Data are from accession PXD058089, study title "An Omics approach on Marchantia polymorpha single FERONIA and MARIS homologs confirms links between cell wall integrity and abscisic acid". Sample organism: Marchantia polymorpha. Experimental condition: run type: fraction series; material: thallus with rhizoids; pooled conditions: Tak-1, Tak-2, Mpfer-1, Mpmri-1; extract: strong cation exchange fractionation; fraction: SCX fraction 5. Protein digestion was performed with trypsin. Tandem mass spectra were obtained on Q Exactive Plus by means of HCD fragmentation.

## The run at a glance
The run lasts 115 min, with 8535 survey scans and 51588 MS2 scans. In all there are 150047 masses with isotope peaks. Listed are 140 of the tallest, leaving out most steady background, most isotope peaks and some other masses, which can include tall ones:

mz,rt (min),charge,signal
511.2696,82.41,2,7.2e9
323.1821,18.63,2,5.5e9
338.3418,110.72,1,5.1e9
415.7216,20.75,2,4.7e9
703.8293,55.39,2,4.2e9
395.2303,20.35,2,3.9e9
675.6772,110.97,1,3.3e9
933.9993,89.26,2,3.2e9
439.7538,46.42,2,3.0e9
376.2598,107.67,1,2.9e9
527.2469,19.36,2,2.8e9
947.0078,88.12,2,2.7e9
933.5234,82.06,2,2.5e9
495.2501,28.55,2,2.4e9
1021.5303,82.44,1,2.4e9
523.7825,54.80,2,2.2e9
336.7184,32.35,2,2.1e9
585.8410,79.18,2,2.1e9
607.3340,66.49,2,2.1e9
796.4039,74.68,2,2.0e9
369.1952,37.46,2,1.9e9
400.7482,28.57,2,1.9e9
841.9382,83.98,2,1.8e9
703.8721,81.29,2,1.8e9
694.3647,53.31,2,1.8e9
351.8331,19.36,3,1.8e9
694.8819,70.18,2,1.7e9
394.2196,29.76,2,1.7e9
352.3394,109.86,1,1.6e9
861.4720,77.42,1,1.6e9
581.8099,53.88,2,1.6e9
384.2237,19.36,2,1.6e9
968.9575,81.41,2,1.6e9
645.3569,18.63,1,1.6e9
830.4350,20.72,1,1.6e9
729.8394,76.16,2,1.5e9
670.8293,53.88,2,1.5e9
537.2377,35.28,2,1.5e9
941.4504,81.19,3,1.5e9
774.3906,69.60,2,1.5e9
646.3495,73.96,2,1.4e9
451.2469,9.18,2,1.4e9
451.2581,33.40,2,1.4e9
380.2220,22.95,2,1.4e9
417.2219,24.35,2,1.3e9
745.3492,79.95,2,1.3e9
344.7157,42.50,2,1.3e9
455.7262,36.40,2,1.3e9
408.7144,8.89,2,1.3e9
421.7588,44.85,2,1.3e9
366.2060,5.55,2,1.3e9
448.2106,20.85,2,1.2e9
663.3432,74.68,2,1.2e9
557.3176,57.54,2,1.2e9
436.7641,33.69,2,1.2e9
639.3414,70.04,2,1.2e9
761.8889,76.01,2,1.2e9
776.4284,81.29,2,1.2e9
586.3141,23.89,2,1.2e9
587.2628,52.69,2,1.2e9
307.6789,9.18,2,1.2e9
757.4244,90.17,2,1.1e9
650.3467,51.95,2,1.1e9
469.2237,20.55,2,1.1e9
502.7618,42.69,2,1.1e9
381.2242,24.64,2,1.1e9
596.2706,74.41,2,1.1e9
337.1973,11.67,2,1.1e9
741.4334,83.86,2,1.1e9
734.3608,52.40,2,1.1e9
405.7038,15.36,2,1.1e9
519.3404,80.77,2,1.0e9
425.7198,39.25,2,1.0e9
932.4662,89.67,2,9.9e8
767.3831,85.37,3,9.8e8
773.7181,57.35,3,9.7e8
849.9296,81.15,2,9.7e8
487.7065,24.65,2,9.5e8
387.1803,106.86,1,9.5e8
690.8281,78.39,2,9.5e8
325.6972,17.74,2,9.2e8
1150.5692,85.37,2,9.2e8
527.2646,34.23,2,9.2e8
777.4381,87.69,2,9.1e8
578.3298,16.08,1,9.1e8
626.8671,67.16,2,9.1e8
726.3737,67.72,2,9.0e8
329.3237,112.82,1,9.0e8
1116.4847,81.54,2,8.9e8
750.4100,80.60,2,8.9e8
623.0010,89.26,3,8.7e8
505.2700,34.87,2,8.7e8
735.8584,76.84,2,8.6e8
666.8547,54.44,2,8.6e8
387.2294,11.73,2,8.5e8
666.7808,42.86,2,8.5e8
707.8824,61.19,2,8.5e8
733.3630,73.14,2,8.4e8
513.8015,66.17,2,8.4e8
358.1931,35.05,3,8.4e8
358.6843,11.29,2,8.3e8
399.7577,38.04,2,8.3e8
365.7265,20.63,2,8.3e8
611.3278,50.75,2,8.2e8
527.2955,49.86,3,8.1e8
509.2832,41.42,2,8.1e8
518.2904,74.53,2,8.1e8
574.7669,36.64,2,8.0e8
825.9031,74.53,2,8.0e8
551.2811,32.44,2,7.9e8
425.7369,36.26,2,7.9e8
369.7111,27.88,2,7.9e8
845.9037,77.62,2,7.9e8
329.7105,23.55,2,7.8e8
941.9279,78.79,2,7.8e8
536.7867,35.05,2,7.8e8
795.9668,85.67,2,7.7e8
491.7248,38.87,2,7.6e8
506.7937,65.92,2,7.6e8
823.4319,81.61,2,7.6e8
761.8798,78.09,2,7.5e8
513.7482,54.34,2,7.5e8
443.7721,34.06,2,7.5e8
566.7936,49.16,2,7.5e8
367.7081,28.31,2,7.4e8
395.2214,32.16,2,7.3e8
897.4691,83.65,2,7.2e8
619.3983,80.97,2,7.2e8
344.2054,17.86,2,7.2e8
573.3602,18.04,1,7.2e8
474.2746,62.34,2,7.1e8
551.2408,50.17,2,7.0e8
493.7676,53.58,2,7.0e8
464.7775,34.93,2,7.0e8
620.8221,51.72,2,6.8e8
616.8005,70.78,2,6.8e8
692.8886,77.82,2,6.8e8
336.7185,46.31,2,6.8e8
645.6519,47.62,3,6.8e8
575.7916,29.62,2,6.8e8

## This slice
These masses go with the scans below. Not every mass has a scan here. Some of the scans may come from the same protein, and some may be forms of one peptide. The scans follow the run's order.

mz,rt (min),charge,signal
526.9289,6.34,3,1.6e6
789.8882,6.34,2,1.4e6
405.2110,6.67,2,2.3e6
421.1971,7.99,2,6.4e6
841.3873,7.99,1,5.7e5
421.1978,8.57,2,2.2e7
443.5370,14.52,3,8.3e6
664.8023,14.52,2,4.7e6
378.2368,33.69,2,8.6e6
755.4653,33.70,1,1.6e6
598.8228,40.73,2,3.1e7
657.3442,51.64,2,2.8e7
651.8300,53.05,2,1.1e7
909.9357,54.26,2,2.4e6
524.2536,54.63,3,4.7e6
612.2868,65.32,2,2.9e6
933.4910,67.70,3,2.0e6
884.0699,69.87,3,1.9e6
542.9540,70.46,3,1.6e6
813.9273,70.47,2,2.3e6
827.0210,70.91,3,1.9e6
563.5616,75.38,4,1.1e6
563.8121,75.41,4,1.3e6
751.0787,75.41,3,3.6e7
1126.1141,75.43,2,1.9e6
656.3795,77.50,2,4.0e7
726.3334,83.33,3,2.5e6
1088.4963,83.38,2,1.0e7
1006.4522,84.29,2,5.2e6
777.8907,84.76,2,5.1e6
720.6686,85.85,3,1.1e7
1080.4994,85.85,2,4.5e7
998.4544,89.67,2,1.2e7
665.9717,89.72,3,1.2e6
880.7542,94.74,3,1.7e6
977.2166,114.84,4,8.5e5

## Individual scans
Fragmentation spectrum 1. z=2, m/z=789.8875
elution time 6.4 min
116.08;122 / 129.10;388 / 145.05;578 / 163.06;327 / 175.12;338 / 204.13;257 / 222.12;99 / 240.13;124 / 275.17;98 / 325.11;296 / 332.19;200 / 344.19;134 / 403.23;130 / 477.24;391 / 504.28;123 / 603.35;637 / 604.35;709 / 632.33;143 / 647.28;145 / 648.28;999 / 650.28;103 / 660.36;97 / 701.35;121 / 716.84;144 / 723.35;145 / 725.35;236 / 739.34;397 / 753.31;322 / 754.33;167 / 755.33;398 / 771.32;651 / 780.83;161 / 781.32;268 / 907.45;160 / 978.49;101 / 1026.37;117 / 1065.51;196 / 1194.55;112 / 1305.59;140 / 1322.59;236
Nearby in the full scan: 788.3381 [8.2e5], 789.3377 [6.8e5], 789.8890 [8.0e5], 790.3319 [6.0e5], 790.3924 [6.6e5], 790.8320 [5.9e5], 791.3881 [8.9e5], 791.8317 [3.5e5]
Best candidate: KQQESASTSGATAGAGK
Posterior probability: 99%
Other contenders: none in contention
Protein: Signal recognition particle 19 kDa protein (AXG93_2601s1080, A0A176VVA1)
Peak assignments:
129.10 → y1-H2O
204.13 → y2
332.19 → y4
1065.51 → y13
907.45 → y11
716.84 → b16^2
632.33 → y8
1305.59 → y15-NH3
403.23 → y5
240.13 → b2-NH3
504.28 → y6
701.35 → y9-H2O
1194.55 → y14
978.49 → y12
275.17 → y3

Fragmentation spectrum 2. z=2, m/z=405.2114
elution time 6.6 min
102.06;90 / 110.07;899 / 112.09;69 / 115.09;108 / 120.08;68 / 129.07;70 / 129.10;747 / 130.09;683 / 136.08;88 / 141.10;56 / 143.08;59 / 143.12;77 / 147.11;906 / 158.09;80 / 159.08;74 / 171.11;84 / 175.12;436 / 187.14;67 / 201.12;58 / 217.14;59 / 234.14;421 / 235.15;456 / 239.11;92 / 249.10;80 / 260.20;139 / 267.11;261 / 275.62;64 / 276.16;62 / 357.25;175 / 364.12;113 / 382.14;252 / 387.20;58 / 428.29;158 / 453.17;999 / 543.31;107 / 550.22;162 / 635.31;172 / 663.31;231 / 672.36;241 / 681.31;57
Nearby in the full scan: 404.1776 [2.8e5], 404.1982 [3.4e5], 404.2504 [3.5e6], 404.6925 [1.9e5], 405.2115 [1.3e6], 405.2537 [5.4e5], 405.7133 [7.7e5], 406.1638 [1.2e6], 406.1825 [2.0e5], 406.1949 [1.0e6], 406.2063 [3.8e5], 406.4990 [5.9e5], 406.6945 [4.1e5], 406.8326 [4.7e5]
Best candidate: HEDAPLK
Posterior probability: 99%
Other contenders: none in contention
Protein: non-specific serine/threonine protein kinase (AXG93_3960s1100, A0A176VIS6)
Peak assignments:
453.17 → b4
147.11 → y1
110.07 → immonium H
129.10 → y1-H2O
130.09 → y1-NH3
267.11 → b2
382.14 → b3
672.36 → y6
663.31 → b6
357.25 → y3
635.31 → a6
550.22 → b5
428.29 → y4
260.20 → y2
364.12 → b3-H2O
543.31 → y5
239.11 → a2
102.06 → immonium E
249.10 → b2-H2O
275.62 → b5^2

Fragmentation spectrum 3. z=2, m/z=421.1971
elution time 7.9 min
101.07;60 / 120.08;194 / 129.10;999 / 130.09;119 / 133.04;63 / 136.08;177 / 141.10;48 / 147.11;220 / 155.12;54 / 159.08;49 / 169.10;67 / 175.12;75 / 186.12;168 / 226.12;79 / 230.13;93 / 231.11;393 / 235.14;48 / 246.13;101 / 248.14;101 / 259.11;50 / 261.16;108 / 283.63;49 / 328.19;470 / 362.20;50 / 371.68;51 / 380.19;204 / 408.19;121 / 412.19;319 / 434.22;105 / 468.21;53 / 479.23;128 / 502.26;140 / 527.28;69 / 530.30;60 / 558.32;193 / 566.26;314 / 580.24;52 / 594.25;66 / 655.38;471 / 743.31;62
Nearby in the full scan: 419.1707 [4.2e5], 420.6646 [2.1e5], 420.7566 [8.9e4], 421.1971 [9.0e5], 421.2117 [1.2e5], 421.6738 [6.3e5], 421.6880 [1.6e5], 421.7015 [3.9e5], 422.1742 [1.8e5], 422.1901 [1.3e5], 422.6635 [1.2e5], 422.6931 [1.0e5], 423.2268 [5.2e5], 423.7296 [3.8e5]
Best candidate: QFSAM(+15.99)NK
Posterior probability: 99%
Other contenders: none in contention
Protein: non-specific serine/threonine protein kinase (AXG93_3960s1100, A0A176VIS6)
Peak assignments:
129.10 → y1-H2O
412.19 → p-H2O^2
566.26 → y5
147.11 → y1
120.08 → immonium F
502.26 → y5-CH4SO
479.23 → y4
408.19 → y3
130.09 → y1-NH3
261.16 → y2
248.14 → a2
101.07 → a1
259.11 → b2-NH3
283.63 → y5^2

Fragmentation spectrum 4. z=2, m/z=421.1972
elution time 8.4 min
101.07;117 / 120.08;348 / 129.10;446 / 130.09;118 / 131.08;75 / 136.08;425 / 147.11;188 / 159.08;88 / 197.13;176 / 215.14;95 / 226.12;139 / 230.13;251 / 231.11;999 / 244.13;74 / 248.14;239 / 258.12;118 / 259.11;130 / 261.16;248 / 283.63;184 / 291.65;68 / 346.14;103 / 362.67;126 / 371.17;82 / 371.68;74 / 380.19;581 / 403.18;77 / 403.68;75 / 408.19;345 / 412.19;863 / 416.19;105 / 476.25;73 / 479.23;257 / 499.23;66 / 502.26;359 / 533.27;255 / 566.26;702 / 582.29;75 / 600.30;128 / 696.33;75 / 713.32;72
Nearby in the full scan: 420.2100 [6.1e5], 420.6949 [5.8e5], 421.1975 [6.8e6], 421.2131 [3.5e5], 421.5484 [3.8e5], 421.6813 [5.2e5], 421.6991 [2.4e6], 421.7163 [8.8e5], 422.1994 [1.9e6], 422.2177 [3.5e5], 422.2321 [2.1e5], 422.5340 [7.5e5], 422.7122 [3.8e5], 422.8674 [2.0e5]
Same precursor as scan 3. The peaks in common include scan 3's y1, y2, y3, y4, y5 and y5^2.
Best candidate: QFSAM(+15.99)NK
Posterior probability: 99%
Other contenders: none in contention
Protein: non-specific serine/threonine protein kinase (AXG93_3960s1100, A0A176VIS6)
Peak assignments:
412.19 → p-H2O^2
566.26 → y5
129.10 → y1-H2O
502.26 → y5-CH4SO
120.08 → immonium F
408.19 → y3
479.23 → y4
261.16 → y2
248.14 → a2
147.11 → y1
283.63 → y5^2
259.11 → b2-NH3
258.12 → b2-H2O
130.09 → y1-NH3
101.07 → a1
416.19 → b4-H2O
346.14 → b3-NH3
159.08 → int SA
131.08 → int SA-CO
244.13 → y2-NH3
713.32 → y6

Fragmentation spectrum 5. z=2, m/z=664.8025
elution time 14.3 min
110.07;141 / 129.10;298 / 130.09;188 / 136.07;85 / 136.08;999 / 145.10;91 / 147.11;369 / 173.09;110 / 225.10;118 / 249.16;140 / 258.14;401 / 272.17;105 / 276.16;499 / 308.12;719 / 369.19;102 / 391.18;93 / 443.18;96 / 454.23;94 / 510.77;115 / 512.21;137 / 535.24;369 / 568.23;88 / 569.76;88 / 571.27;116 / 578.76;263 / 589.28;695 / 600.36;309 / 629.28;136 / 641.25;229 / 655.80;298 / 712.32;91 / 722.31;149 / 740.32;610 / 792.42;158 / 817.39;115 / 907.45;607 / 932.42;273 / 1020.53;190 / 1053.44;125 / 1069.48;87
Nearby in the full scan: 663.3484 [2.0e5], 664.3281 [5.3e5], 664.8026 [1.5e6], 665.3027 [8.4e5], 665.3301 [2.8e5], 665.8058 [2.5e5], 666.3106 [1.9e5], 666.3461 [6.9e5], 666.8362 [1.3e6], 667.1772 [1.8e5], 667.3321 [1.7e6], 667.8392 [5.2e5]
Best candidate: ATSHDEVPTDEK
Posterior probability: 99%
Other contenders: none in contention
Protein: ENTH domain-containing protein (AXG93_3271s1420, A0A176VMN3)
Peak assignments:
589.28 → y5
740.32 → b7
276.16 → y2
258.14 → y2-H2O
147.11 → y1
535.24 → y9^2
655.80 → p-H2O^2
129.10 → y1-H2O
932.42 → y8
578.76 → y10^2
641.25 → b6
130.09 → y1-NH3
722.31 → b7-H2O
110.07 → immonium H
512.21 → b5
629.28 → y11^2
1053.44 → b10
225.10 → int SH
571.27 → y5-H2O
817.39 → y7
173.09 → b2
443.18 → int PTDE
391.18 → y3
145.10 → a2
569.76 → y10-H2O^2
1069.48 → y9

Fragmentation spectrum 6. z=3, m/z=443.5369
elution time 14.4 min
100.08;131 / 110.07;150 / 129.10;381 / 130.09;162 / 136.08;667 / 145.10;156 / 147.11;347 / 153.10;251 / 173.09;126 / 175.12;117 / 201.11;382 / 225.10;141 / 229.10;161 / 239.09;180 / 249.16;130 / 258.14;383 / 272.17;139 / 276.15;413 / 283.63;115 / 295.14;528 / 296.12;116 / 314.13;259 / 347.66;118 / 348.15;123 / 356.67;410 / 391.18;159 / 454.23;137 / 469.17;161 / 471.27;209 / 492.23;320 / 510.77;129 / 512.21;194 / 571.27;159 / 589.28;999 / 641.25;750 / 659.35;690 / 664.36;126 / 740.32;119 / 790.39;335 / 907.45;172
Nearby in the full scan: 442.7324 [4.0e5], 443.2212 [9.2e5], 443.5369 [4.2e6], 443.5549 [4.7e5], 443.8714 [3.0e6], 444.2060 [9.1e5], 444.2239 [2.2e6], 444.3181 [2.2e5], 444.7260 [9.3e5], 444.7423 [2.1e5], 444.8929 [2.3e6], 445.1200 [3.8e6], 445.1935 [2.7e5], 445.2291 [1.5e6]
The same neutral mass as scan 5, at another charge and at about the same time. The peaks in common include scan 5's b2, b5, b6, b7, y1, y2, y3 and y5.
Best candidate: ATSHDEVPTDEK
Posterior probability: 99%
Other contenders: none in contention
Protein: ENTH domain-containing protein (AXG93_3271s1420, A0A176VMN3)
Peak assignments:
589.28 → y5
641.25 → b6
295.14 → y5^2
276.15 → y2
258.14 → y2-H2O
129.10 → y1-H2O
147.11 → y1
492.23 → y4
314.13 → int PTD
512.21 → b5
130.09 → y1-NH3
469.17 → int SHDE
571.27 → y5-H2O
391.18 → y3
145.10 → a2
110.07 → immonium H
225.10 → int SH
173.09 → b2
740.32 → b7
296.12 → int PTD-H2O

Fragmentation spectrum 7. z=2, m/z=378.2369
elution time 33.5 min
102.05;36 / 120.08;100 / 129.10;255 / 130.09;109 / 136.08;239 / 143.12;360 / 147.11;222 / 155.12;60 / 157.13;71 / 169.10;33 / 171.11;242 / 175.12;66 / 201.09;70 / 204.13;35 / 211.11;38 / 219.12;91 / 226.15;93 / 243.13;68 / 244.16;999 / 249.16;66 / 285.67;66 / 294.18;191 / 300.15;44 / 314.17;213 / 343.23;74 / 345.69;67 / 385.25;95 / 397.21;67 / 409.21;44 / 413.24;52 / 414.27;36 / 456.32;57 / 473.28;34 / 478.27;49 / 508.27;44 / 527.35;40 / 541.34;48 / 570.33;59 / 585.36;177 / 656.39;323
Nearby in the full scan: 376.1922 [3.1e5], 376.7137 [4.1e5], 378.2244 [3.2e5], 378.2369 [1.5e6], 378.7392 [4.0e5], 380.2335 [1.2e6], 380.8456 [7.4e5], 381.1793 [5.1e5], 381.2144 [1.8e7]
Best candidate: VAELVPK
Posterior probability: 99%
Other contenders: none in contention
Protein: Signal recognition particle 19 kDa protein (AXG93_2601s1080, A0A176VVA1)
Peak assignments:
244.16 → y2
143.12 → a2
656.39 → y6
129.10 → y1-H2O
171.11 → b2
147.11 → y1
314.17 → int AEL
585.36 → y5
130.09 → y1-NH3
226.15 → y2-H2O
343.23 → y3
201.09 → int AE
243.13 → int EL
456.32 → y4
413.24 → b4
300.15 → b3
102.05 → immonium E

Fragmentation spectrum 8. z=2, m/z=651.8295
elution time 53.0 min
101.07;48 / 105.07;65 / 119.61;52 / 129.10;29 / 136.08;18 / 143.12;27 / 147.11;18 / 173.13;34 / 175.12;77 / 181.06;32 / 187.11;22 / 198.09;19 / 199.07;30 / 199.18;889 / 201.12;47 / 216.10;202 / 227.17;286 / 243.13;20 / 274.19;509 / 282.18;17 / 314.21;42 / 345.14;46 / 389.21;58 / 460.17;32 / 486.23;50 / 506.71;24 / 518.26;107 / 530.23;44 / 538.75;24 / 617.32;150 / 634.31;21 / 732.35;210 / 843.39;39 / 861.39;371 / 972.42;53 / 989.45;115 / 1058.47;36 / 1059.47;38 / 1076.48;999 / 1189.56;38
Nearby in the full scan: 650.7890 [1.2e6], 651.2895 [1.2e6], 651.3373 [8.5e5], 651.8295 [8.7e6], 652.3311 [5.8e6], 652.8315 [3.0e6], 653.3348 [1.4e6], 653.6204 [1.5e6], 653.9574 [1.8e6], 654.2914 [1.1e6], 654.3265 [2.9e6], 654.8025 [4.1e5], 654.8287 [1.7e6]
Best candidate: LISQEDVEDVR
Posterior probability: 99%
Other contenders: none in contention
Protein: non-specific serine/threonine protein kinase (AXG93_3960s1100, A0A176VIS6)
Peak assignments:
1076.48 → y9
199.18 → a2
274.19 → y2
861.39 → y7
227.17 → b2
732.35 → y6
216.10 → int SQ
617.32 → y5
989.45 → y8
518.26 → y4
175.12 → y1
389.21 → y3
972.42 → y8-NH3
486.23 → y8-H2O^2
101.07 → immonium Q
201.12 → int IS
345.14 → int SQE
530.23 → y9-NH3^2
314.21 → b3
843.39 → y7-H2O
1059.47 → y9-NH3
1189.56 → y10
1058.47 → y9-H2O
173.13 → int IS-CO
460.17 → int SQED
538.75 → y9^2
198.09 → int SQ-H2O

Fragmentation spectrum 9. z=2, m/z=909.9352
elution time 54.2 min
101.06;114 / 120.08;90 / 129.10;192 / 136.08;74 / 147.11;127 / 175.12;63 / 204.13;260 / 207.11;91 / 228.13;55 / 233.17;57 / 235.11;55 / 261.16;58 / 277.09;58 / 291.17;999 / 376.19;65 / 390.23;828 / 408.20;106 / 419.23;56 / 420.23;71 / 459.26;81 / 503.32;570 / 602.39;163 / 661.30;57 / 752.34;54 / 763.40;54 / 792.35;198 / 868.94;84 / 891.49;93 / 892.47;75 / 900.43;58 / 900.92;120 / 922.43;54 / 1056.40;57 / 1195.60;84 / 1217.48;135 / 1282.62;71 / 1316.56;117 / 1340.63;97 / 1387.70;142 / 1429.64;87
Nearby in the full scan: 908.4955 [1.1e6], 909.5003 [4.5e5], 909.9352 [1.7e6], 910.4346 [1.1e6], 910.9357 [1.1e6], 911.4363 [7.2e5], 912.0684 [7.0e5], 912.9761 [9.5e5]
Best candidate: FIM(+15.99)ESGAKGC(+47.98)EVIVSGK
Posterior probability: 85%
Other contenders: none in contention
Protein: 30S ribosomal protein S3, chloroplastic (AXG93_2930s1060, A0A176VRR6)
Peak assignments:
291.17 → y3
390.23 → y4
503.32 → y5
204.13 → y2
129.10 → y1-H2O
602.39 → y6
1217.48 → b11
147.11 → y1
900.92 → p-H2O^2
1316.56 → b12
408.20 → b3
120.08 → immonium F
1429.64 → b13
1195.60 → y12
1282.62 → y13
277.09 → int M(+15.99)E
261.16 → b2
233.17 → a2

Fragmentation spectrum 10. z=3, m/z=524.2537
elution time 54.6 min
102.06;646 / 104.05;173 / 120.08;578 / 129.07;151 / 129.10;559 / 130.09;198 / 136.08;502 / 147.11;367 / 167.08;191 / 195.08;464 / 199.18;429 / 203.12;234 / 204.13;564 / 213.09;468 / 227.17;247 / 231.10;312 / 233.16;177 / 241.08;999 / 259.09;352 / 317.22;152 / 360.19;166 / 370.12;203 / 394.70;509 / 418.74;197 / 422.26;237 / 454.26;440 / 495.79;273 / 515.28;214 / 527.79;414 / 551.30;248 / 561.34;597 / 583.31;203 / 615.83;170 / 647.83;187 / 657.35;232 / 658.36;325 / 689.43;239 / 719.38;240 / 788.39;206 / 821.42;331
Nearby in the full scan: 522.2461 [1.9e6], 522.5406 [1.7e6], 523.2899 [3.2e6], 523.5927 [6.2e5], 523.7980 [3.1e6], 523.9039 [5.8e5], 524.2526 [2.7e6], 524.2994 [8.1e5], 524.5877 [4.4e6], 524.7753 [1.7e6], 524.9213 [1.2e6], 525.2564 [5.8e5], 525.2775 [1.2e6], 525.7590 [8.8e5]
Best candidate: EEEEFAM(+15.99)KPFIGK
Posterior probability: 99%
Other contenders: none in contention
Protein: 30S ribosomal protein S3, chloroplastic (AXG93_2930s1060, A0A176VRR6)
Peak assignments:
241.08 → b2-H2O
102.06 → a1
561.34 → y5
120.08 → immonium F
204.13 → y2
129.10 → y1-H2O
454.26 → y8^2
527.79 → y9^2
147.11 → y1
259.09 → b2
231.10 → a2
495.79 → y9-CH4SO^2
689.43 → y6
422.26 → y8-CH4SO^2
370.12 → b3-H2O
583.31 → y10-H2O^2
130.09 → y1-NH3
418.74 → y7^2
647.83 → y11-H2O^2
104.05 → immonium M
317.22 → y3

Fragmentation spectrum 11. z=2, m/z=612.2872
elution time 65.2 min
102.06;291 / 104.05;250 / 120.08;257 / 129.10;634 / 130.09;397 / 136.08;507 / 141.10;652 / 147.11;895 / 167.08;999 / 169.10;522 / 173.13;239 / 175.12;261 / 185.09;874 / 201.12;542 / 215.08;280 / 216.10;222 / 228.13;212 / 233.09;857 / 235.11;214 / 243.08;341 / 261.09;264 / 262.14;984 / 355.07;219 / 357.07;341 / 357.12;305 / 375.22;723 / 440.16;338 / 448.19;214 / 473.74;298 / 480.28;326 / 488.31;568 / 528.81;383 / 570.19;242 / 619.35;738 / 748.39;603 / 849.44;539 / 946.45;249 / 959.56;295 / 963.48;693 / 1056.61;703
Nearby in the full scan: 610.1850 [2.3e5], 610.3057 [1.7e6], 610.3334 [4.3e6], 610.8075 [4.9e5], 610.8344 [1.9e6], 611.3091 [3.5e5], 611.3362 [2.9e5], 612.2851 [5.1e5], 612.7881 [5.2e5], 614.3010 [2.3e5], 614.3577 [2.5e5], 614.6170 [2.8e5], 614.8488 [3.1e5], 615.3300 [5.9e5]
Best candidate: EMNTEMLLDK
Posterior probability: 99%
Other contenders: none in contention
Protein: ENTH domain-containing protein (AXG93_3271s1420, A0A176VMN3)
Peak assignments:
262.14 → y2
147.11 → y1
233.09 → a2
619.35 → y5
375.22 → y3
963.48 → y8
129.10 → y1-H2O
748.39 → y6
488.31 → y4
849.44 → y7
130.09 → y1-NH3
243.08 → b2-H2O
357.12 → b3-H2O
102.06 → a1
261.09 → b2
104.05 → immonium M
946.45 → y8-NH3
216.10 → int NT

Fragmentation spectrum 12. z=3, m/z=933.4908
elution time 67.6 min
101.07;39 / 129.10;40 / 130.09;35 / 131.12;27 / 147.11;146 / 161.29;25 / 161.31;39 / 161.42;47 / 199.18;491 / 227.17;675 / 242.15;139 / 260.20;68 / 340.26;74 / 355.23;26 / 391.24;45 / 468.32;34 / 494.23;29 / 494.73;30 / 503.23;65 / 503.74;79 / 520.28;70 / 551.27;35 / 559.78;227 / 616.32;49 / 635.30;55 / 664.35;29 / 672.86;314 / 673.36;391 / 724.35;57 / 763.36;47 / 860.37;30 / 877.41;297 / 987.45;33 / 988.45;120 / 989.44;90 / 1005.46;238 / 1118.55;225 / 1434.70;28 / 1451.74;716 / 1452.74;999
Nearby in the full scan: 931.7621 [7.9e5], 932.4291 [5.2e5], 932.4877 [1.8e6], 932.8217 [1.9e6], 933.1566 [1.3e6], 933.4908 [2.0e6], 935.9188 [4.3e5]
Best candidate: unknown

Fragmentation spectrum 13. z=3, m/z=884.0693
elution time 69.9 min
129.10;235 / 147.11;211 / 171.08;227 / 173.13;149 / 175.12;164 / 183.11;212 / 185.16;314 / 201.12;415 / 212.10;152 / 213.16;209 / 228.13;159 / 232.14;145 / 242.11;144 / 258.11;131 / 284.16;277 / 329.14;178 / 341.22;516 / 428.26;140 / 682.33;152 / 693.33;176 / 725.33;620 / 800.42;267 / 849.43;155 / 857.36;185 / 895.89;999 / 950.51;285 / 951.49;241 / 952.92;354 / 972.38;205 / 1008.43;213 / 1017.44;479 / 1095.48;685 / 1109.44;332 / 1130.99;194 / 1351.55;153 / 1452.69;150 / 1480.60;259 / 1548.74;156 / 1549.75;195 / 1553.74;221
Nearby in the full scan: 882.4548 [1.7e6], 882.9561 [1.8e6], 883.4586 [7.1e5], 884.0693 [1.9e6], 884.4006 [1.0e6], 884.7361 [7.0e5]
Best candidate: ISTSAGVENPNVEEIHDC(+57.02)C(+57.02)NYLK via the M+1 peak
Posterior probability: 99%
Other contenders: none in contention
Protein: Signal recognition particle 19 kDa protein (AXG93_2601s1080, A0A176VVA1)
Peak assignments:
895.89 → y14^2
1095.48 → y18^2
1017.44 → y16^2
201.12 → b2
952.92 → y15^2
1109.44 → y8
284.16 → b3-H2O
1480.60 → y11
129.10 → y1-H2O
1008.43 → y16-H2O^2
183.11 → b2-H2O
147.11 → y1
972.38 → y7
1130.99 → y19^2
857.36 → y6
228.13 → int AGV
1351.55 → y10
212.10 → int NP
173.13 → a2

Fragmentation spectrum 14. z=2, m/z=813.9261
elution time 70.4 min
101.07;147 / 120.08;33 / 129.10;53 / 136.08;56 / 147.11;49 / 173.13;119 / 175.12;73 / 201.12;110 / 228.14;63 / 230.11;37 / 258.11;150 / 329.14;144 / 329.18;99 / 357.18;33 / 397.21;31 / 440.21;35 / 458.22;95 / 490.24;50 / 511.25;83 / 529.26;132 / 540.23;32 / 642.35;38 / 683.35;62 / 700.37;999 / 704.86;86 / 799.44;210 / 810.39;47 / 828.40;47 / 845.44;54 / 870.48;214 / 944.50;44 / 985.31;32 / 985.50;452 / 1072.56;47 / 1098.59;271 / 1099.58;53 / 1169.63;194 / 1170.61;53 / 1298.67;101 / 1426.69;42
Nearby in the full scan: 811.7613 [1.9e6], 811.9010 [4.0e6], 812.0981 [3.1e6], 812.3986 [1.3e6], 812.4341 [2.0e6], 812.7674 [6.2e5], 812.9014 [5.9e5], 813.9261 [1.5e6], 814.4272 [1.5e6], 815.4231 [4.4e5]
Best candidate: TVQEAIDAVPLSNNR
Posterior probability: 99%
Other contenders: none in contention
Protein: Pectinesterase (Mp_1g00190, A0AAF6AJV9)
Peak assignments:
700.37 → y6
985.50 → y9
1098.59 → y10
870.48 → y8
799.44 → y7
1169.63 → y11
258.11 → int QE
101.07 → immonium Q
329.14 → int QEA
529.26 → b5
173.13 → a2
201.12 → b2
1298.67 → y12
329.18 → b3
458.22 → b4
704.86 → y13-H2O^2
511.25 → b5-H2O
175.12 → y1
228.14 → int VQ
683.35 → y6-NH3
490.24 → y4
828.40 → b8
810.39 → b8-H2O
642.35 → b6
230.11 → int QE-CO
440.21 → b4-H2O
357.18 → int VQE

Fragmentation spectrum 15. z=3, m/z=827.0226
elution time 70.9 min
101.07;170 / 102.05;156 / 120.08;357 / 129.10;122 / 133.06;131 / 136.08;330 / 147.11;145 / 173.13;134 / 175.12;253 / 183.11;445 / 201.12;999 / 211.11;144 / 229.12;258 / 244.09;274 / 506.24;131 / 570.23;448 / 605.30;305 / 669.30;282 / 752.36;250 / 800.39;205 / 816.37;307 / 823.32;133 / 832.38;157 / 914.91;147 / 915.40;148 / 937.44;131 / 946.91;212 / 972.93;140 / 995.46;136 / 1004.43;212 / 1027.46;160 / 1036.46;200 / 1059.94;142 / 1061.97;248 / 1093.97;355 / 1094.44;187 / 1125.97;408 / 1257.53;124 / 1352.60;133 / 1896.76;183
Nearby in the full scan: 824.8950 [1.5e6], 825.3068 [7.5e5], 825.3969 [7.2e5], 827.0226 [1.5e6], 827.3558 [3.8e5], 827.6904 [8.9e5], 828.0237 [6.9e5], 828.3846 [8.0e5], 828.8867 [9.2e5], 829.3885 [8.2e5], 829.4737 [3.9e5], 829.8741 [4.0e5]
Best candidate: EVDQDNDGRIDYNEFVTM(+15.99)M(+15.99)R
Posterior probability: 90%
Other contenders: none in contention
Protein: non-specific serine/threonine protein kinase (AXG93_3960s1100, A0A176VIS6)
Peak assignments:
201.12 → a2
570.23 → y4
1125.97 → y18^2
120.08 → immonium F
1093.97 → y18-CH4SO^2
136.08 → immonium Y
816.37 → y6
605.30 → y5-CH4SO
669.30 → y5
244.09 → int DQ
229.12 → b2
175.12 → y1
946.91 → y15^2
1004.43 → y16^2
101.07 → immonium Q
832.38 → y13^2
102.05 → a1
914.91 → y15-CH4SO^2
211.11 → b2-H2O
1059.94 → y17-NH3^2
995.46 → y8-CH4SO
506.24 → y4-CH4SO
1257.53 → b11

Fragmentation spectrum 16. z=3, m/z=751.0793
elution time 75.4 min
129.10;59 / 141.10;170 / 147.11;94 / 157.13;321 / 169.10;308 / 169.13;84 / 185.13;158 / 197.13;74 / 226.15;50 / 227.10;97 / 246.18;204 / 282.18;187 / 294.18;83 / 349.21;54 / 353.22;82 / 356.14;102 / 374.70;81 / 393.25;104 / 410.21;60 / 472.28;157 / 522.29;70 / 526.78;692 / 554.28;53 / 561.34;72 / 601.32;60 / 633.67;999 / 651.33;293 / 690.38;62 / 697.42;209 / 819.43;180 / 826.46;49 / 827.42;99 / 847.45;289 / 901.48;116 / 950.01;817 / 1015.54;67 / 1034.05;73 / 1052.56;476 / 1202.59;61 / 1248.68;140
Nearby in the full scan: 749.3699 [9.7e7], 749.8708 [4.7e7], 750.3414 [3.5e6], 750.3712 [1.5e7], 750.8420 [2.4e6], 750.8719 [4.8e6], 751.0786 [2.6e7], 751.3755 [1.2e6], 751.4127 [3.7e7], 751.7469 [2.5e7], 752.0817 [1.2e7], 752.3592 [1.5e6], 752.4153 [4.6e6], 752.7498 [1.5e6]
Best candidate: ALPAPPVVEEPVPEEPKPEVK
Posterior probability: 99%
Other contenders: none in contention
Protein: ENTH domain-containing protein (AXG93_3271s1420, A0A176VMN3)
Peak assignments:
950.01 → y17^2
526.78 → y9^2
1052.56 → y9
157.13 → a2
169.10 → int PA
651.33 → int PPVVEE
697.42 → y6
246.18 → y2
282.18 → b3
141.10 → int PA-CO
185.13 → b2
472.28 → y4
1248.68 → y11
901.48 → y16^2
393.25 → int PPVV
356.14 → int EEP
227.10 → int EP
147.11 → y1
169.13 → int PV-CO
294.18 → int PPV
353.22 → b4
197.13 → int PV
1034.05 → y19^2
561.34 → int PAPPVV
522.29 → int PPVVE
129.10 → y1-H2O
349.21 → y6^2
554.28 → int PVVEE
226.15 → int PK
826.46 → y7

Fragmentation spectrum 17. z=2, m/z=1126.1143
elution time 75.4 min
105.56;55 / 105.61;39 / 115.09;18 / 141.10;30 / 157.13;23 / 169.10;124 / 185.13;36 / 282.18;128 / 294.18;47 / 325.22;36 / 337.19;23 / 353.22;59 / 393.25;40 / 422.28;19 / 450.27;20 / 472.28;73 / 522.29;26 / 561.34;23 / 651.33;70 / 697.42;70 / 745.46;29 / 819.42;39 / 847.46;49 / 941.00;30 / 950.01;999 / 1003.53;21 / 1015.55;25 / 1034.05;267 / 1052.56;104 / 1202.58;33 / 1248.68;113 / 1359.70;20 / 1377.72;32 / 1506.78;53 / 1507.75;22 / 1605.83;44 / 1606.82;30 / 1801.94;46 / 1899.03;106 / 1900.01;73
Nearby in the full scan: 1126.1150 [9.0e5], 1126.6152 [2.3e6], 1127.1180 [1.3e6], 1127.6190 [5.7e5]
The same neutral mass as scan 16, at another charge and at about the same time. Recurring here: scan 16's b3, b4, y4, y6, y9, y11, y17^2 and y19^2.
Best candidate: ALPAPPVVEEPVPEEPKPEVK
Posterior probability: 99%
Other contenders: none in contention
Protein: ENTH domain-containing protein (AXG93_3271s1420, A0A176VMN3)
Peak assignments:
950.01 → y17^2
1034.05 → y19^2
282.18 → b3
169.10 → int PA
1248.68 → y11
1052.56 → y9
472.28 → y4
697.42 → y6
651.33 → int PPVVEE
353.22 → b4
1506.78 → y13
294.18 → int PPV
1801.94 → y16
1605.83 → y14
393.25 → int PPVV
185.13 → b2
325.22 → a4
1377.72 → y12
941.00 → y17-H2O^2
141.10 → int PA-CO
745.46 → b8
522.29 → int PPVVE
157.13 → a2
561.34 → int PAPPVV
1003.53 → b10
1359.70 → y12-H2O
450.27 → b5
422.28 → a5

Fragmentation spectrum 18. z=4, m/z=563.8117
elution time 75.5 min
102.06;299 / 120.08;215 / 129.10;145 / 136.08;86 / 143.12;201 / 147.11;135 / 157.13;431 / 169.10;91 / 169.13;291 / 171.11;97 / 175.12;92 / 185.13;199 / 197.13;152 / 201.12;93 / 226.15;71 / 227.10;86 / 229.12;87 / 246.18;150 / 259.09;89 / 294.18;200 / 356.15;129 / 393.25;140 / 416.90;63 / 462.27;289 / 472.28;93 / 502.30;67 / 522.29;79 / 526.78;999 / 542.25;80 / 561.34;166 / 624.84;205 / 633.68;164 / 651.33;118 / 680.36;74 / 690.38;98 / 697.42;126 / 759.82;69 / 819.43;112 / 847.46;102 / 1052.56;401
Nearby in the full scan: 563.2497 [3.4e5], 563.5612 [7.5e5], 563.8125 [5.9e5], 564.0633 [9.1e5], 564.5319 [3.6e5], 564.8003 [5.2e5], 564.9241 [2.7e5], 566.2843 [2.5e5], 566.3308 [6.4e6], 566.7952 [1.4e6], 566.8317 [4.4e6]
Best candidate: ALPAPPVVEEPVPEEPKPEVK via the M+1 peak
Posterior probability: 90%
Other contenders: none in contention
Protein: ENTH domain-containing protein (AXG93_3271s1420, A0A176VMN3)
Peak assignments:
526.78 → y9^2
157.13 → a2
1052.56 → y9
102.06 → immonium E
169.13 → int PV-CO
462.27 → int PAPPV
624.84 → y11^2
294.18 → int PPV
185.13 → b2
561.34 → int PAPPVV
633.68 → y17^3
197.13 → int PV
246.18 → y2
129.10 → y1-H2O
393.25 → int PPVV
147.11 → y1
356.15 → int EEP
697.42 → y6
651.33 → int PPVVEE
472.28 → y4
201.12 → int VE-CO
169.10 → int PA
259.09 → int EE
229.12 → int VE
227.10 → int EP
522.29 → int PPVVE
680.36 → y12-H2O^2
226.15 → int PK
416.90 → y11^3

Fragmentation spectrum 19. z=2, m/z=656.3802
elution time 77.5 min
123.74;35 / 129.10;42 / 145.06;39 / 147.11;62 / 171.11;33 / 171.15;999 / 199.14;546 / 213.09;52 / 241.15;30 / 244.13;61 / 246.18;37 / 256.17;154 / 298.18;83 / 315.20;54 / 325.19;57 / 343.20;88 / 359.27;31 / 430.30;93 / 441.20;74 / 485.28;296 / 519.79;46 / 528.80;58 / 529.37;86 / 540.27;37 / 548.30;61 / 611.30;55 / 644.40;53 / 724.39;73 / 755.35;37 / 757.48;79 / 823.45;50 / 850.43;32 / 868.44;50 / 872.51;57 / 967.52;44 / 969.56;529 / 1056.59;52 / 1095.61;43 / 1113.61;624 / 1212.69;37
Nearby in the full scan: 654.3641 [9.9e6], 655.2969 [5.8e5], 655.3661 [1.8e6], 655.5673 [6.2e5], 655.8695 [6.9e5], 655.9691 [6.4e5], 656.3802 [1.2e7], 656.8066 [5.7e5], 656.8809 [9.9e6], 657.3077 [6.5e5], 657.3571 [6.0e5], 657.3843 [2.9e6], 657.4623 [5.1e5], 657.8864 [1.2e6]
Best candidate: VVGSPDLDVALVK
Posterior probability: 99%
Other contenders: none in contention
Protein: ENTH domain-containing protein (AXG93_3271s1420, A0A176VMN3)
Peak assignments:
171.15 → a2
1113.61 → y11
199.14 → b2
969.56 → y9
485.28 → y9^2
256.17 → b3
430.30 → y4
343.20 → b4
529.37 → y5
757.48 → y7
441.20 → int PDLD
147.11 → y1
548.30 → y11-H2O^2
244.13 → int VGS
528.80 → y10^2
872.51 → y8
325.19 → b4-H2O
611.30 → int PDLDVA
315.20 → a4
644.40 → y6
1056.59 → y10
213.09 → int PD
519.79 → y10-H2O^2
1095.61 → y11-H2O
129.10 → y1-H2O
145.06 → int GS
246.18 → y2
540.27 → int PDLDV
171.11 → int VA
359.27 → y3

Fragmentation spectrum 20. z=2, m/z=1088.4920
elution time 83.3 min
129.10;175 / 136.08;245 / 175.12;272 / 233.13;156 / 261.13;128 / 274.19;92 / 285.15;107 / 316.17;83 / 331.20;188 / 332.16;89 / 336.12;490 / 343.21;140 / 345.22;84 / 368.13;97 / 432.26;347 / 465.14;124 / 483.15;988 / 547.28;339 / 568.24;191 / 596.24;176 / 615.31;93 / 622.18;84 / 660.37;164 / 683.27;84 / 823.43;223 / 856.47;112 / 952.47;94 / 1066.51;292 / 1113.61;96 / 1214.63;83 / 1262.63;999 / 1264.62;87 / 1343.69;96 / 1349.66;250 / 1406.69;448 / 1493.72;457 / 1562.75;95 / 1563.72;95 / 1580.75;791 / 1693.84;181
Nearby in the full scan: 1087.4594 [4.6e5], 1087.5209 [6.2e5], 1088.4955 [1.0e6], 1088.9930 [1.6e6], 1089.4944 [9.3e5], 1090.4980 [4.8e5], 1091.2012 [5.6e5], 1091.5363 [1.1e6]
Best candidate: DGYM(+15.99)ISSGSPVNEYIDSAVR
Posterior probability: 99%
Other contenders: none in contention
Protein: 30S ribosomal protein S3, chloroplastic (AXG93_2930s1060, A0A176VRR6)
Peak assignments:
1262.63 → y11
483.15 → b4
1580.75 → y15
336.12 → b3
1493.72 → y14
1406.69 → y13
432.26 → y4
547.28 → y5
1066.51 → y9
175.12 → y1
1349.66 → y12
136.08 → immonium Y
823.43 → y7
568.24 → a5
1693.84 → y16
596.24 → b5
660.37 → y6
233.13 → int M(+15.99)I-CO
261.13 → int M(+15.99)I
465.14 → b4-H2O
368.13 → int GYM(+15.99)
1563.72 → y15-NH3
952.47 → y8
274.19 → y2
345.22 → y3
683.27 → b6

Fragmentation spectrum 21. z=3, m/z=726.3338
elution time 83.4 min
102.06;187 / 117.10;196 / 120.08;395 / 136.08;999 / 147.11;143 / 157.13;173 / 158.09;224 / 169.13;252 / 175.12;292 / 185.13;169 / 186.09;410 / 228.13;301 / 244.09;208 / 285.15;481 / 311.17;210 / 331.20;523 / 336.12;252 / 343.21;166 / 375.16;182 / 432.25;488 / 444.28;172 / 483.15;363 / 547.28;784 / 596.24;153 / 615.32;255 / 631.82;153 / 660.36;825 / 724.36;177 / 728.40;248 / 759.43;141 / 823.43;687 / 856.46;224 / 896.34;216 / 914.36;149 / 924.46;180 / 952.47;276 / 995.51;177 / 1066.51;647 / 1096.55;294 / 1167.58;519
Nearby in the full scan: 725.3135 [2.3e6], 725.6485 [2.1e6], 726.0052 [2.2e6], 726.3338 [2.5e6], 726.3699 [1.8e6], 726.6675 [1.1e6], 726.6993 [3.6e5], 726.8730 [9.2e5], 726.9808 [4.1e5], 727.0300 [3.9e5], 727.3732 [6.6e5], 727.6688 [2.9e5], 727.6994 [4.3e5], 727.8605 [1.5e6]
Best candidate: DGYM(+15.99)ISSGSPVNEYIDSAVR via the M+1 peak
Posterior probability: 99%
Other contenders: none in contention
Protein: 30S ribosomal protein S3, chloroplastic (AXG93_2930s1060, A0A176VRR6)
Peak assignments:
136.08 → immonium Y
660.36 → y6
547.28 → y5
823.43 → y7
1066.51 → y9
432.25 → y4
483.15 → b4
175.12 → y1
952.47 → y8
336.12 → b3
158.09 → y1-NH3
896.34 → b9-H2O
311.17 → int PVN
244.09 → int NE
102.06 → immonium E
596.24 → b5
631.82 → y11^2
914.36 → b9

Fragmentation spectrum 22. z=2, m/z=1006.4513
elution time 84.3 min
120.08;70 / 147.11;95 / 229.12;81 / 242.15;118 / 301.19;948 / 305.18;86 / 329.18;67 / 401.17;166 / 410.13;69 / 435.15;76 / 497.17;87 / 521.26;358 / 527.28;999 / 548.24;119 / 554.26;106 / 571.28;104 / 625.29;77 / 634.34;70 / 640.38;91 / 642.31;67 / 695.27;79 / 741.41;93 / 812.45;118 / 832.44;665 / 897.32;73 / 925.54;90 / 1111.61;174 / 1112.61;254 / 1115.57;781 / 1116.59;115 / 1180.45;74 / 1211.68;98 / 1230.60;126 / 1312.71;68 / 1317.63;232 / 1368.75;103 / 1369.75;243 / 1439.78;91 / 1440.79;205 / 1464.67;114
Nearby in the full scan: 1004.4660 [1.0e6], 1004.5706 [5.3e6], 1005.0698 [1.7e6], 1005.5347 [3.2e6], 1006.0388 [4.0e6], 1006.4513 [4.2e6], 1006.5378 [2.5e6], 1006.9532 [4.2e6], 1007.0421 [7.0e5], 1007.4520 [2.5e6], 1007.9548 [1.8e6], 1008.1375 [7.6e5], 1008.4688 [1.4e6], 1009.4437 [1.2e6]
Best candidate: GDIDFM(+15.99)SDPWPTISESAK
Posterior probability: 99%
Other contenders: none in contention
Protein: non-specific serine/threonine protein kinase (AXG93_3960s1100, A0A176VIS6)
Peak assignments:
1115.57 → y10
832.44 → y8
521.26 → y5
1317.63 → y12
401.17 → b4
1230.60 → y11
548.24 → b5
1464.67 → y13
147.11 → y1
497.17 → int DFM(+15.99)S
305.18 → y3
229.12 → int DI
695.27 → b6
1180.45 → b10
897.32 → b8
120.08 → immonium F
634.34 → y6
410.13 → int DFM(+15.99)
Looks chimeric with: AAVSNQAGTVWLATIPEPGK, 2+, precursor 1005.54. Ions: b3 242.15, y3 301.19, b4 329.18, y5 527.28, b6 571.28, y7 741.41, y8 812.45, y10 1111.61, y13 1368.75, y14 1439.78

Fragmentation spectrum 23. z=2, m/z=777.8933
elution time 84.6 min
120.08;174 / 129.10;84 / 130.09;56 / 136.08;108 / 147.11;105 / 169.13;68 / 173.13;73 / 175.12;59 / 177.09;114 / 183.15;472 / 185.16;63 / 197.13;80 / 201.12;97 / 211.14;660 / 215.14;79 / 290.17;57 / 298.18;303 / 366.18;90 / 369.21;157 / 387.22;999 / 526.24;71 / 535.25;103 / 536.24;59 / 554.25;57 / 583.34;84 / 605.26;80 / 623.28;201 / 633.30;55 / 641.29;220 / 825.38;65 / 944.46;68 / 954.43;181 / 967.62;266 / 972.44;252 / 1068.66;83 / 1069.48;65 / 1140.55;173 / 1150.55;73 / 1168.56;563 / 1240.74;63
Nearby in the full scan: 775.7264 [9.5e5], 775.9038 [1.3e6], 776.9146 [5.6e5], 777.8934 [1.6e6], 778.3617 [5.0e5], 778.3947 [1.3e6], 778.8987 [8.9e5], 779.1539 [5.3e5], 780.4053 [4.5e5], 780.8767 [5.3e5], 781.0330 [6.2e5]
Best candidate: DLHSTSPSFPVPLSA
Posterior probability: 99%
Other contenders: none in contention
Protein: Pectinesterase (Mp_1g00190, A0AAF6AJV9)
Peak assignments:
387.22 → y4
211.14 → int PL
1168.56 → b11
183.15 → int PL-CO
298.18 → int PLS
972.44 → b9
641.29 → b6
623.28 → b6-H2O
954.43 → b9-H2O
120.08 → immonium F
369.21 → y4-H2O
177.09 → y2
535.25 → b10^2
201.12 → a2
366.18 → b3
583.34 → y6
197.13 → int PV
1150.55 → b11-H2O
526.24 → b10-H2O^2
169.13 → int PV-CO
825.38 → b8
1069.48 → b10
536.24 → b5-H2O
290.17 → y3
554.25 → b5
633.30 → b12^2

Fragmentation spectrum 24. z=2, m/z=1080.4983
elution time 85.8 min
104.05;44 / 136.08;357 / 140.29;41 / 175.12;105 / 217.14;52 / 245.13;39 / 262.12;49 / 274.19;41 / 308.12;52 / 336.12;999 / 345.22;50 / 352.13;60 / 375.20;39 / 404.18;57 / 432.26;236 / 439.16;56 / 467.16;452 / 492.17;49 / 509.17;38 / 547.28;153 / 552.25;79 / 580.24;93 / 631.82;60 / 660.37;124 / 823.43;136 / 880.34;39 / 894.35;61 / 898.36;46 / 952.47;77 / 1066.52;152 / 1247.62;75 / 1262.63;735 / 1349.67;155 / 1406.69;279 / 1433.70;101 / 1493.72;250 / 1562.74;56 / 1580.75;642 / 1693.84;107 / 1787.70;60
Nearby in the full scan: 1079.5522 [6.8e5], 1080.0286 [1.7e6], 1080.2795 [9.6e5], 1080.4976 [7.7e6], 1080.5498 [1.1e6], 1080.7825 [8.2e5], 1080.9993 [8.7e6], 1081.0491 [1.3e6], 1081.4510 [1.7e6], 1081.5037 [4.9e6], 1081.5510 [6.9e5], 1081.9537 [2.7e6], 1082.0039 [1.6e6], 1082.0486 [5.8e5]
Relative to scan 20, the neutral mass is about 15.99 Da lighter. Shared peaks include that scan's y8, y9, y11, y12, y13, y14, y15 and y16. Moved by the same mass: scan 20's b4 to 467.16, b5 to 580.24.
Best candidate: DGYMISSGSPVNEYIDSAVR
Posterior probability: 99%
Other contenders: none in contention
Protein: 30S ribosomal protein S3, chloroplastic (AXG93_2930s1060, A0A176VRR6)
Peak assignments:
336.12 → b3
1262.63 → y11
1580.75 → y15
467.16 → b4
136.08 → immonium Y
1406.69 → y13
1493.72 → y14
432.26 → y4
1349.67 → y12
547.28 → y5
1066.52 → y9
823.43 → y7
660.37 → y6
1693.84 → y16
175.12 → y1
580.24 → b5
552.25 → a5
952.47 → y8
352.13 → int GYM
631.82 → y11^2
439.16 → a4
1562.74 → y15-H2O
217.14 → int MI-CO
308.12 → a3
345.22 → y3
898.36 → b9
104.05 → immonium M
274.19 → y2
245.13 → int MI

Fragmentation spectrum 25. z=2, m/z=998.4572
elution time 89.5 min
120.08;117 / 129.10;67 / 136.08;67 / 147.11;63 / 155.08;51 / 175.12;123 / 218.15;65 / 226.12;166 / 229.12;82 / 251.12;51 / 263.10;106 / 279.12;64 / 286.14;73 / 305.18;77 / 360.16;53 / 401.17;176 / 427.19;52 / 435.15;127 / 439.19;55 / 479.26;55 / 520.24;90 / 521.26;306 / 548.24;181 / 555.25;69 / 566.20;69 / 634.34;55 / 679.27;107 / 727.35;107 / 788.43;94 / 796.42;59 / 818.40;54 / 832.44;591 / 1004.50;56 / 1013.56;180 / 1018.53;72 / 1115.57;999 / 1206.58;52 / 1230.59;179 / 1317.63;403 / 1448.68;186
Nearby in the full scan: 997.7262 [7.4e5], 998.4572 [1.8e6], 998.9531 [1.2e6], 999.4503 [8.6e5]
Compared with scan 22, this peptide measures about 15.99 Da lighter. Recurring here: scan 22's y1, y3, y5, y6, y8, y10, y11 and y12. Moved by the same mass: that scan's b6 to 679.27, y13 to 1448.68.
Best candidate: GDIDFMSDPWPTISESAK
Posterior probability: 99%
Other contenders: none in contention
Protein: non-specific serine/threonine protein kinase (AXG93_3960s1100, A0A176VIS6)
Peak assignments:
1115.57 → y10
832.44 → y8
1317.63 → y12
521.26 → y5
1448.68 → y13
548.24 → b5
1230.59 → y11
401.17 → b4
120.08 → immonium F
679.27 → b6
263.10 → int DF
520.24 → a5
229.12 → int DI
305.18 → y3
286.14 → b3
1018.53 → y9
129.10 → y1-H2O
218.15 → y2
279.12 → int FM
147.11 → y1
634.34 → y6
251.12 → int FM-CO

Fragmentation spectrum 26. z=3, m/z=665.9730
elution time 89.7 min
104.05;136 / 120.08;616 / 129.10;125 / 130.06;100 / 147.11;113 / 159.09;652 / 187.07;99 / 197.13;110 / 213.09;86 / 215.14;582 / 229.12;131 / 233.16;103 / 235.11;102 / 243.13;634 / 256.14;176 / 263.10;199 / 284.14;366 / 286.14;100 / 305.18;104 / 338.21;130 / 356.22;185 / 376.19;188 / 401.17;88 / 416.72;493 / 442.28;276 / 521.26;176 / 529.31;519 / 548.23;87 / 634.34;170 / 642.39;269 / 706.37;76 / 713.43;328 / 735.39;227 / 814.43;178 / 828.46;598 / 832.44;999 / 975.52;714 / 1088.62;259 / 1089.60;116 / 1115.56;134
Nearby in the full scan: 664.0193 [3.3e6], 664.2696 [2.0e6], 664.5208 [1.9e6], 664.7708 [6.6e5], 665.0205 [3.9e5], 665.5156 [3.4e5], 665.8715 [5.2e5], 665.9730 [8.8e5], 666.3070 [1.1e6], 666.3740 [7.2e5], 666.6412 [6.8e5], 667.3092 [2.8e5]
Same neutral mass as scan 25, in a different charge state and at about the same time. The peaks in common include that scan's b4, b5, y1, y3, y5, y6, y8 and y10.
Best candidate: GDIDFMSDPWPTISESAK
Posterior probability: 99%
Other contenders: none in contention
Protein: non-specific serine/threonine protein kinase (AXG93_3960s1100, A0A176VIS6)
Peak assignments:
832.44 → y8
159.09 → immonium W
120.08 → immonium F
416.72 → y8^2
735.39 → y7
376.19 → int IDF
814.43 → y8-H2O
521.26 → y5
634.34 → y6
104.05 → immonium M
1115.56 → y10
129.10 → y1-H2O
147.11 → y1
305.18 → y3
286.14 → b3
401.17 → b4
548.23 → b5

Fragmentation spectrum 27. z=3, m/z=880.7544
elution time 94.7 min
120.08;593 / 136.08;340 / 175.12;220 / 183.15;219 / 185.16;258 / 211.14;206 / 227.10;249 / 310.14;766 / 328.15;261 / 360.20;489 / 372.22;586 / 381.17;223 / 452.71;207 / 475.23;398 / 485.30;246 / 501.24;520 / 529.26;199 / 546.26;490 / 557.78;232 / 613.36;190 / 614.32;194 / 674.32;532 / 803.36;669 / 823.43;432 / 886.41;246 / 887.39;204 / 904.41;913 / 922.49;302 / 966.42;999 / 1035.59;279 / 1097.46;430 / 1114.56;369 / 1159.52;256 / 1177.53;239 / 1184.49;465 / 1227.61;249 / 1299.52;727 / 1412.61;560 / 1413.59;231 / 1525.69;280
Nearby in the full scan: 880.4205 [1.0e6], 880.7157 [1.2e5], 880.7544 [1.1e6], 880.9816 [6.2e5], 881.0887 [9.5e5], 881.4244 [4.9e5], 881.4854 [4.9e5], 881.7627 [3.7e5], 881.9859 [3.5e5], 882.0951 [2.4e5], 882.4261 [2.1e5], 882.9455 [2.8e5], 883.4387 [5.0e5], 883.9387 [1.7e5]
Best candidate: QDTLAGGFNPLLLDSMYEQADANR via the M+1 peak
Posterior probability: 99%
Other contenders: none in contention
Protein: ENTH domain-containing protein (AXG93_3271s1420, A0A176VMN3)
Peak assignments:
966.42 → y8
904.41 → b9
1299.52 → y11
803.36 → y7
120.08 → immonium F
1412.61 → y12
674.32 → y6
546.26 → y5
360.20 → y3
1184.49 → y10
1097.46 → y9
475.23 → y4
1114.56 → b11
136.08 → immonium Y
1525.69 → y13
886.41 → b9-H2O
175.12 → y1
183.15 → int PL-CO
211.14 → int PL
887.39 → b9-NH3
529.26 → b5

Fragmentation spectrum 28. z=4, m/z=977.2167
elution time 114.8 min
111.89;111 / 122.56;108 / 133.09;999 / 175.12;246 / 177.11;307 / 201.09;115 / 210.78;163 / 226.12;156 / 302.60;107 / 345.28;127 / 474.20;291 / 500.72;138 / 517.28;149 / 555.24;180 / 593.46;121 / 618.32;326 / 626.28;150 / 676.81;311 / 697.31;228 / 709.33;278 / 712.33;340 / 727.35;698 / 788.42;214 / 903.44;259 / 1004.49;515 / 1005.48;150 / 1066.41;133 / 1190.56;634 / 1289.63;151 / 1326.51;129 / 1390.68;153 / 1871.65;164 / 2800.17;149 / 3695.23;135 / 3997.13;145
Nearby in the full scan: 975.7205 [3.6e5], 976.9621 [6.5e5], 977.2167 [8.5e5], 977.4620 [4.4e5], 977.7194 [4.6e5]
Best candidate: unassigned

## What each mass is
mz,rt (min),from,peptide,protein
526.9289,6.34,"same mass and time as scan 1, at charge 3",KQQESASTSGATAGAGK,Signal recognition particle 19 kDa protein (A0A176VVA1)
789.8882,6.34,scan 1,KQQESASTSGATAGAGK,Signal recognition particle 19 kDa protein (A0A176VVA1)
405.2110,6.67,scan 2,HEDAPLK,non-specific serine/threonine protein kinase (A0A176VIS6)
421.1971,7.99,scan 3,QFSAM(+15.99)NK,non-specific serine/threonine protein kinase (A0A176VIS6)
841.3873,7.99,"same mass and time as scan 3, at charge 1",QFSAM(+15.99)NK,non-specific serine/threonine protein kinase (A0A176VIS6)
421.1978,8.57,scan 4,QFSAM(+15.99)NK,non-specific serine/threonine protein kinase (A0A176VIS6)
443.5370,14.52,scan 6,ATSHDEVPTDEK,ENTH domain-containing protein (A0A176VMN3)
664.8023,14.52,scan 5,ATSHDEVPTDEK,ENTH domain-containing protein (A0A176VMN3)
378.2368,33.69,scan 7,VAELVPK,Signal recognition particle 19 kDa protein (A0A176VVA1)
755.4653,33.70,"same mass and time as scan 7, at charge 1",VAELVPK,Signal recognition particle 19 kDa protein (A0A176VVA1)
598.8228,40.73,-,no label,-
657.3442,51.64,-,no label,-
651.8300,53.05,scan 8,LISQEDVEDVR,non-specific serine/threonine protein kinase (A0A176VIS6)
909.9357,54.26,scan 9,FIM(+15.99)ESGAKGC(+47.98)EVIVSGK,"30S ribosomal protein S3, chloroplastic (A0A176VRR6)"
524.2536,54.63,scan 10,EEEEFAM(+15.99)KPFIGK,"30S ribosomal protein S3, chloroplastic (A0A176VRR6)"
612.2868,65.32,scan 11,EMNTEMLLDK,ENTH domain-containing protein (A0A176VMN3)
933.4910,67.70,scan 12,no label,-
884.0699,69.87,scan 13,ISTSAGVENPNVEEIHDC(+57.02)C(+57.02)NYLK via the M+1 peak,Signal recognition particle 19 kDa protein (A0A176VVA1)
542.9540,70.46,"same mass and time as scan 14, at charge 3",TVQEAIDAVPLSNNR,Pectinesterase (A0AAF6AJV9)
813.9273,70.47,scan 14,TVQEAIDAVPLSNNR,Pectinesterase (A0AAF6AJV9)
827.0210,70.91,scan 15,EVDQDNDGRIDYNEFVTM(+15.99)M(+15.99)R,non-specific serine/threonine protein kinase (A0A176VIS6)
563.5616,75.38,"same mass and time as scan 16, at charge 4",ALPAPPVVEEPVPEEPKPEVK,ENTH domain-containing protein (A0A176VMN3)
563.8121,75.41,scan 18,ALPAPPVVEEPVPEEPKPEVK via the M+1 peak,ENTH domain-containing protein (A0A176VMN3)
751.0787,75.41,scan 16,ALPAPPVVEEPVPEEPKPEVK,ENTH domain-containing protein (A0A176VMN3)
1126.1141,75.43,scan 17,ALPAPPVVEEPVPEEPKPEVK,ENTH domain-containing protein (A0A176VMN3)
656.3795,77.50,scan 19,VVGSPDLDVALVK,ENTH domain-containing protein (A0A176VMN3)
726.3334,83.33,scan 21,DGYM(+15.99)ISSGSPVNEYIDSAVR via the M+1 peak,"30S ribosomal protein S3, chloroplastic (A0A176VRR6)"
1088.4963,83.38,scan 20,DGYM(+15.99)ISSGSPVNEYIDSAVR,"30S ribosomal protein S3, chloroplastic (A0A176VRR6)"
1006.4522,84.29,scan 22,GDIDFM(+15.99)SDPWPTISESAK,non-specific serine/threonine protein kinase (A0A176VIS6)
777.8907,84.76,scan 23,DLHSTSPSFPVPLSA,Pectinesterase (A0AAF6AJV9)
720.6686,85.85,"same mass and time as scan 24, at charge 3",DGYMISSGSPVNEYIDSAVR,"30S ribosomal protein S3, chloroplastic (A0A176VRR6)"
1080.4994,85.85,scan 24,DGYMISSGSPVNEYIDSAVR,"30S ribosomal protein S3, chloroplastic (A0A176VRR6)"
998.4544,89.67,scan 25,GDIDFMSDPWPTISESAK,non-specific serine/threonine protein kinase (A0A176VIS6)
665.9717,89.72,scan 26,GDIDFMSDPWPTISESAK,non-specific serine/threonine protein kinase (A0A176VIS6)
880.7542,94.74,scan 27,QDTLAGGFNPLLLDSMYEQADANR via the M+1 peak,ENTH domain-containing protein (A0A176VMN3)
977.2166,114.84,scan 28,no label,-

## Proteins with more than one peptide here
- Scans 1, 7 and 13: 3 peptides of Signal recognition particle 19 kDa protein (AXG93_2601s1080, A0A176VVA1). These scans cover residues 33-55, 102-108 and 115-131 of its 140 residues.
- Scans 2, 3, 4, 8, 15, 22, 25 and 26: 5 peptides of non-specific serine/threonine protein kinase (AXG93_3960s1100, A0A176VIS6). These scans cover residues 201-211, 301-307, 380-397, 444-450 and 583-602 of its 654 residues.
- Scans 5, 6, 11, 16, 17, 18, 19 and 27: 5 peptides of ENTH domain-containing protein (AXG93_3271s1420, A0A176VMN3). These scans cover residues 26-50, 221-230, 384-404 and 488-511 of its 762 residues.
- Scans 9, 10, 20, 21 and 24: 3 peptides of 30S ribosomal protein S3, chloroplastic (AXG93_2930s1060, A0A176VRR6). These scans cover residues 153-169, 182-201 and 243-255 of its 260 residues.
- Scans 14 and 23: 2 peptides of Pectinesterase (Mp_1g00190, A0AAF6AJV9). These scans cover residues 22-36 and 311-325 of its 325 residues.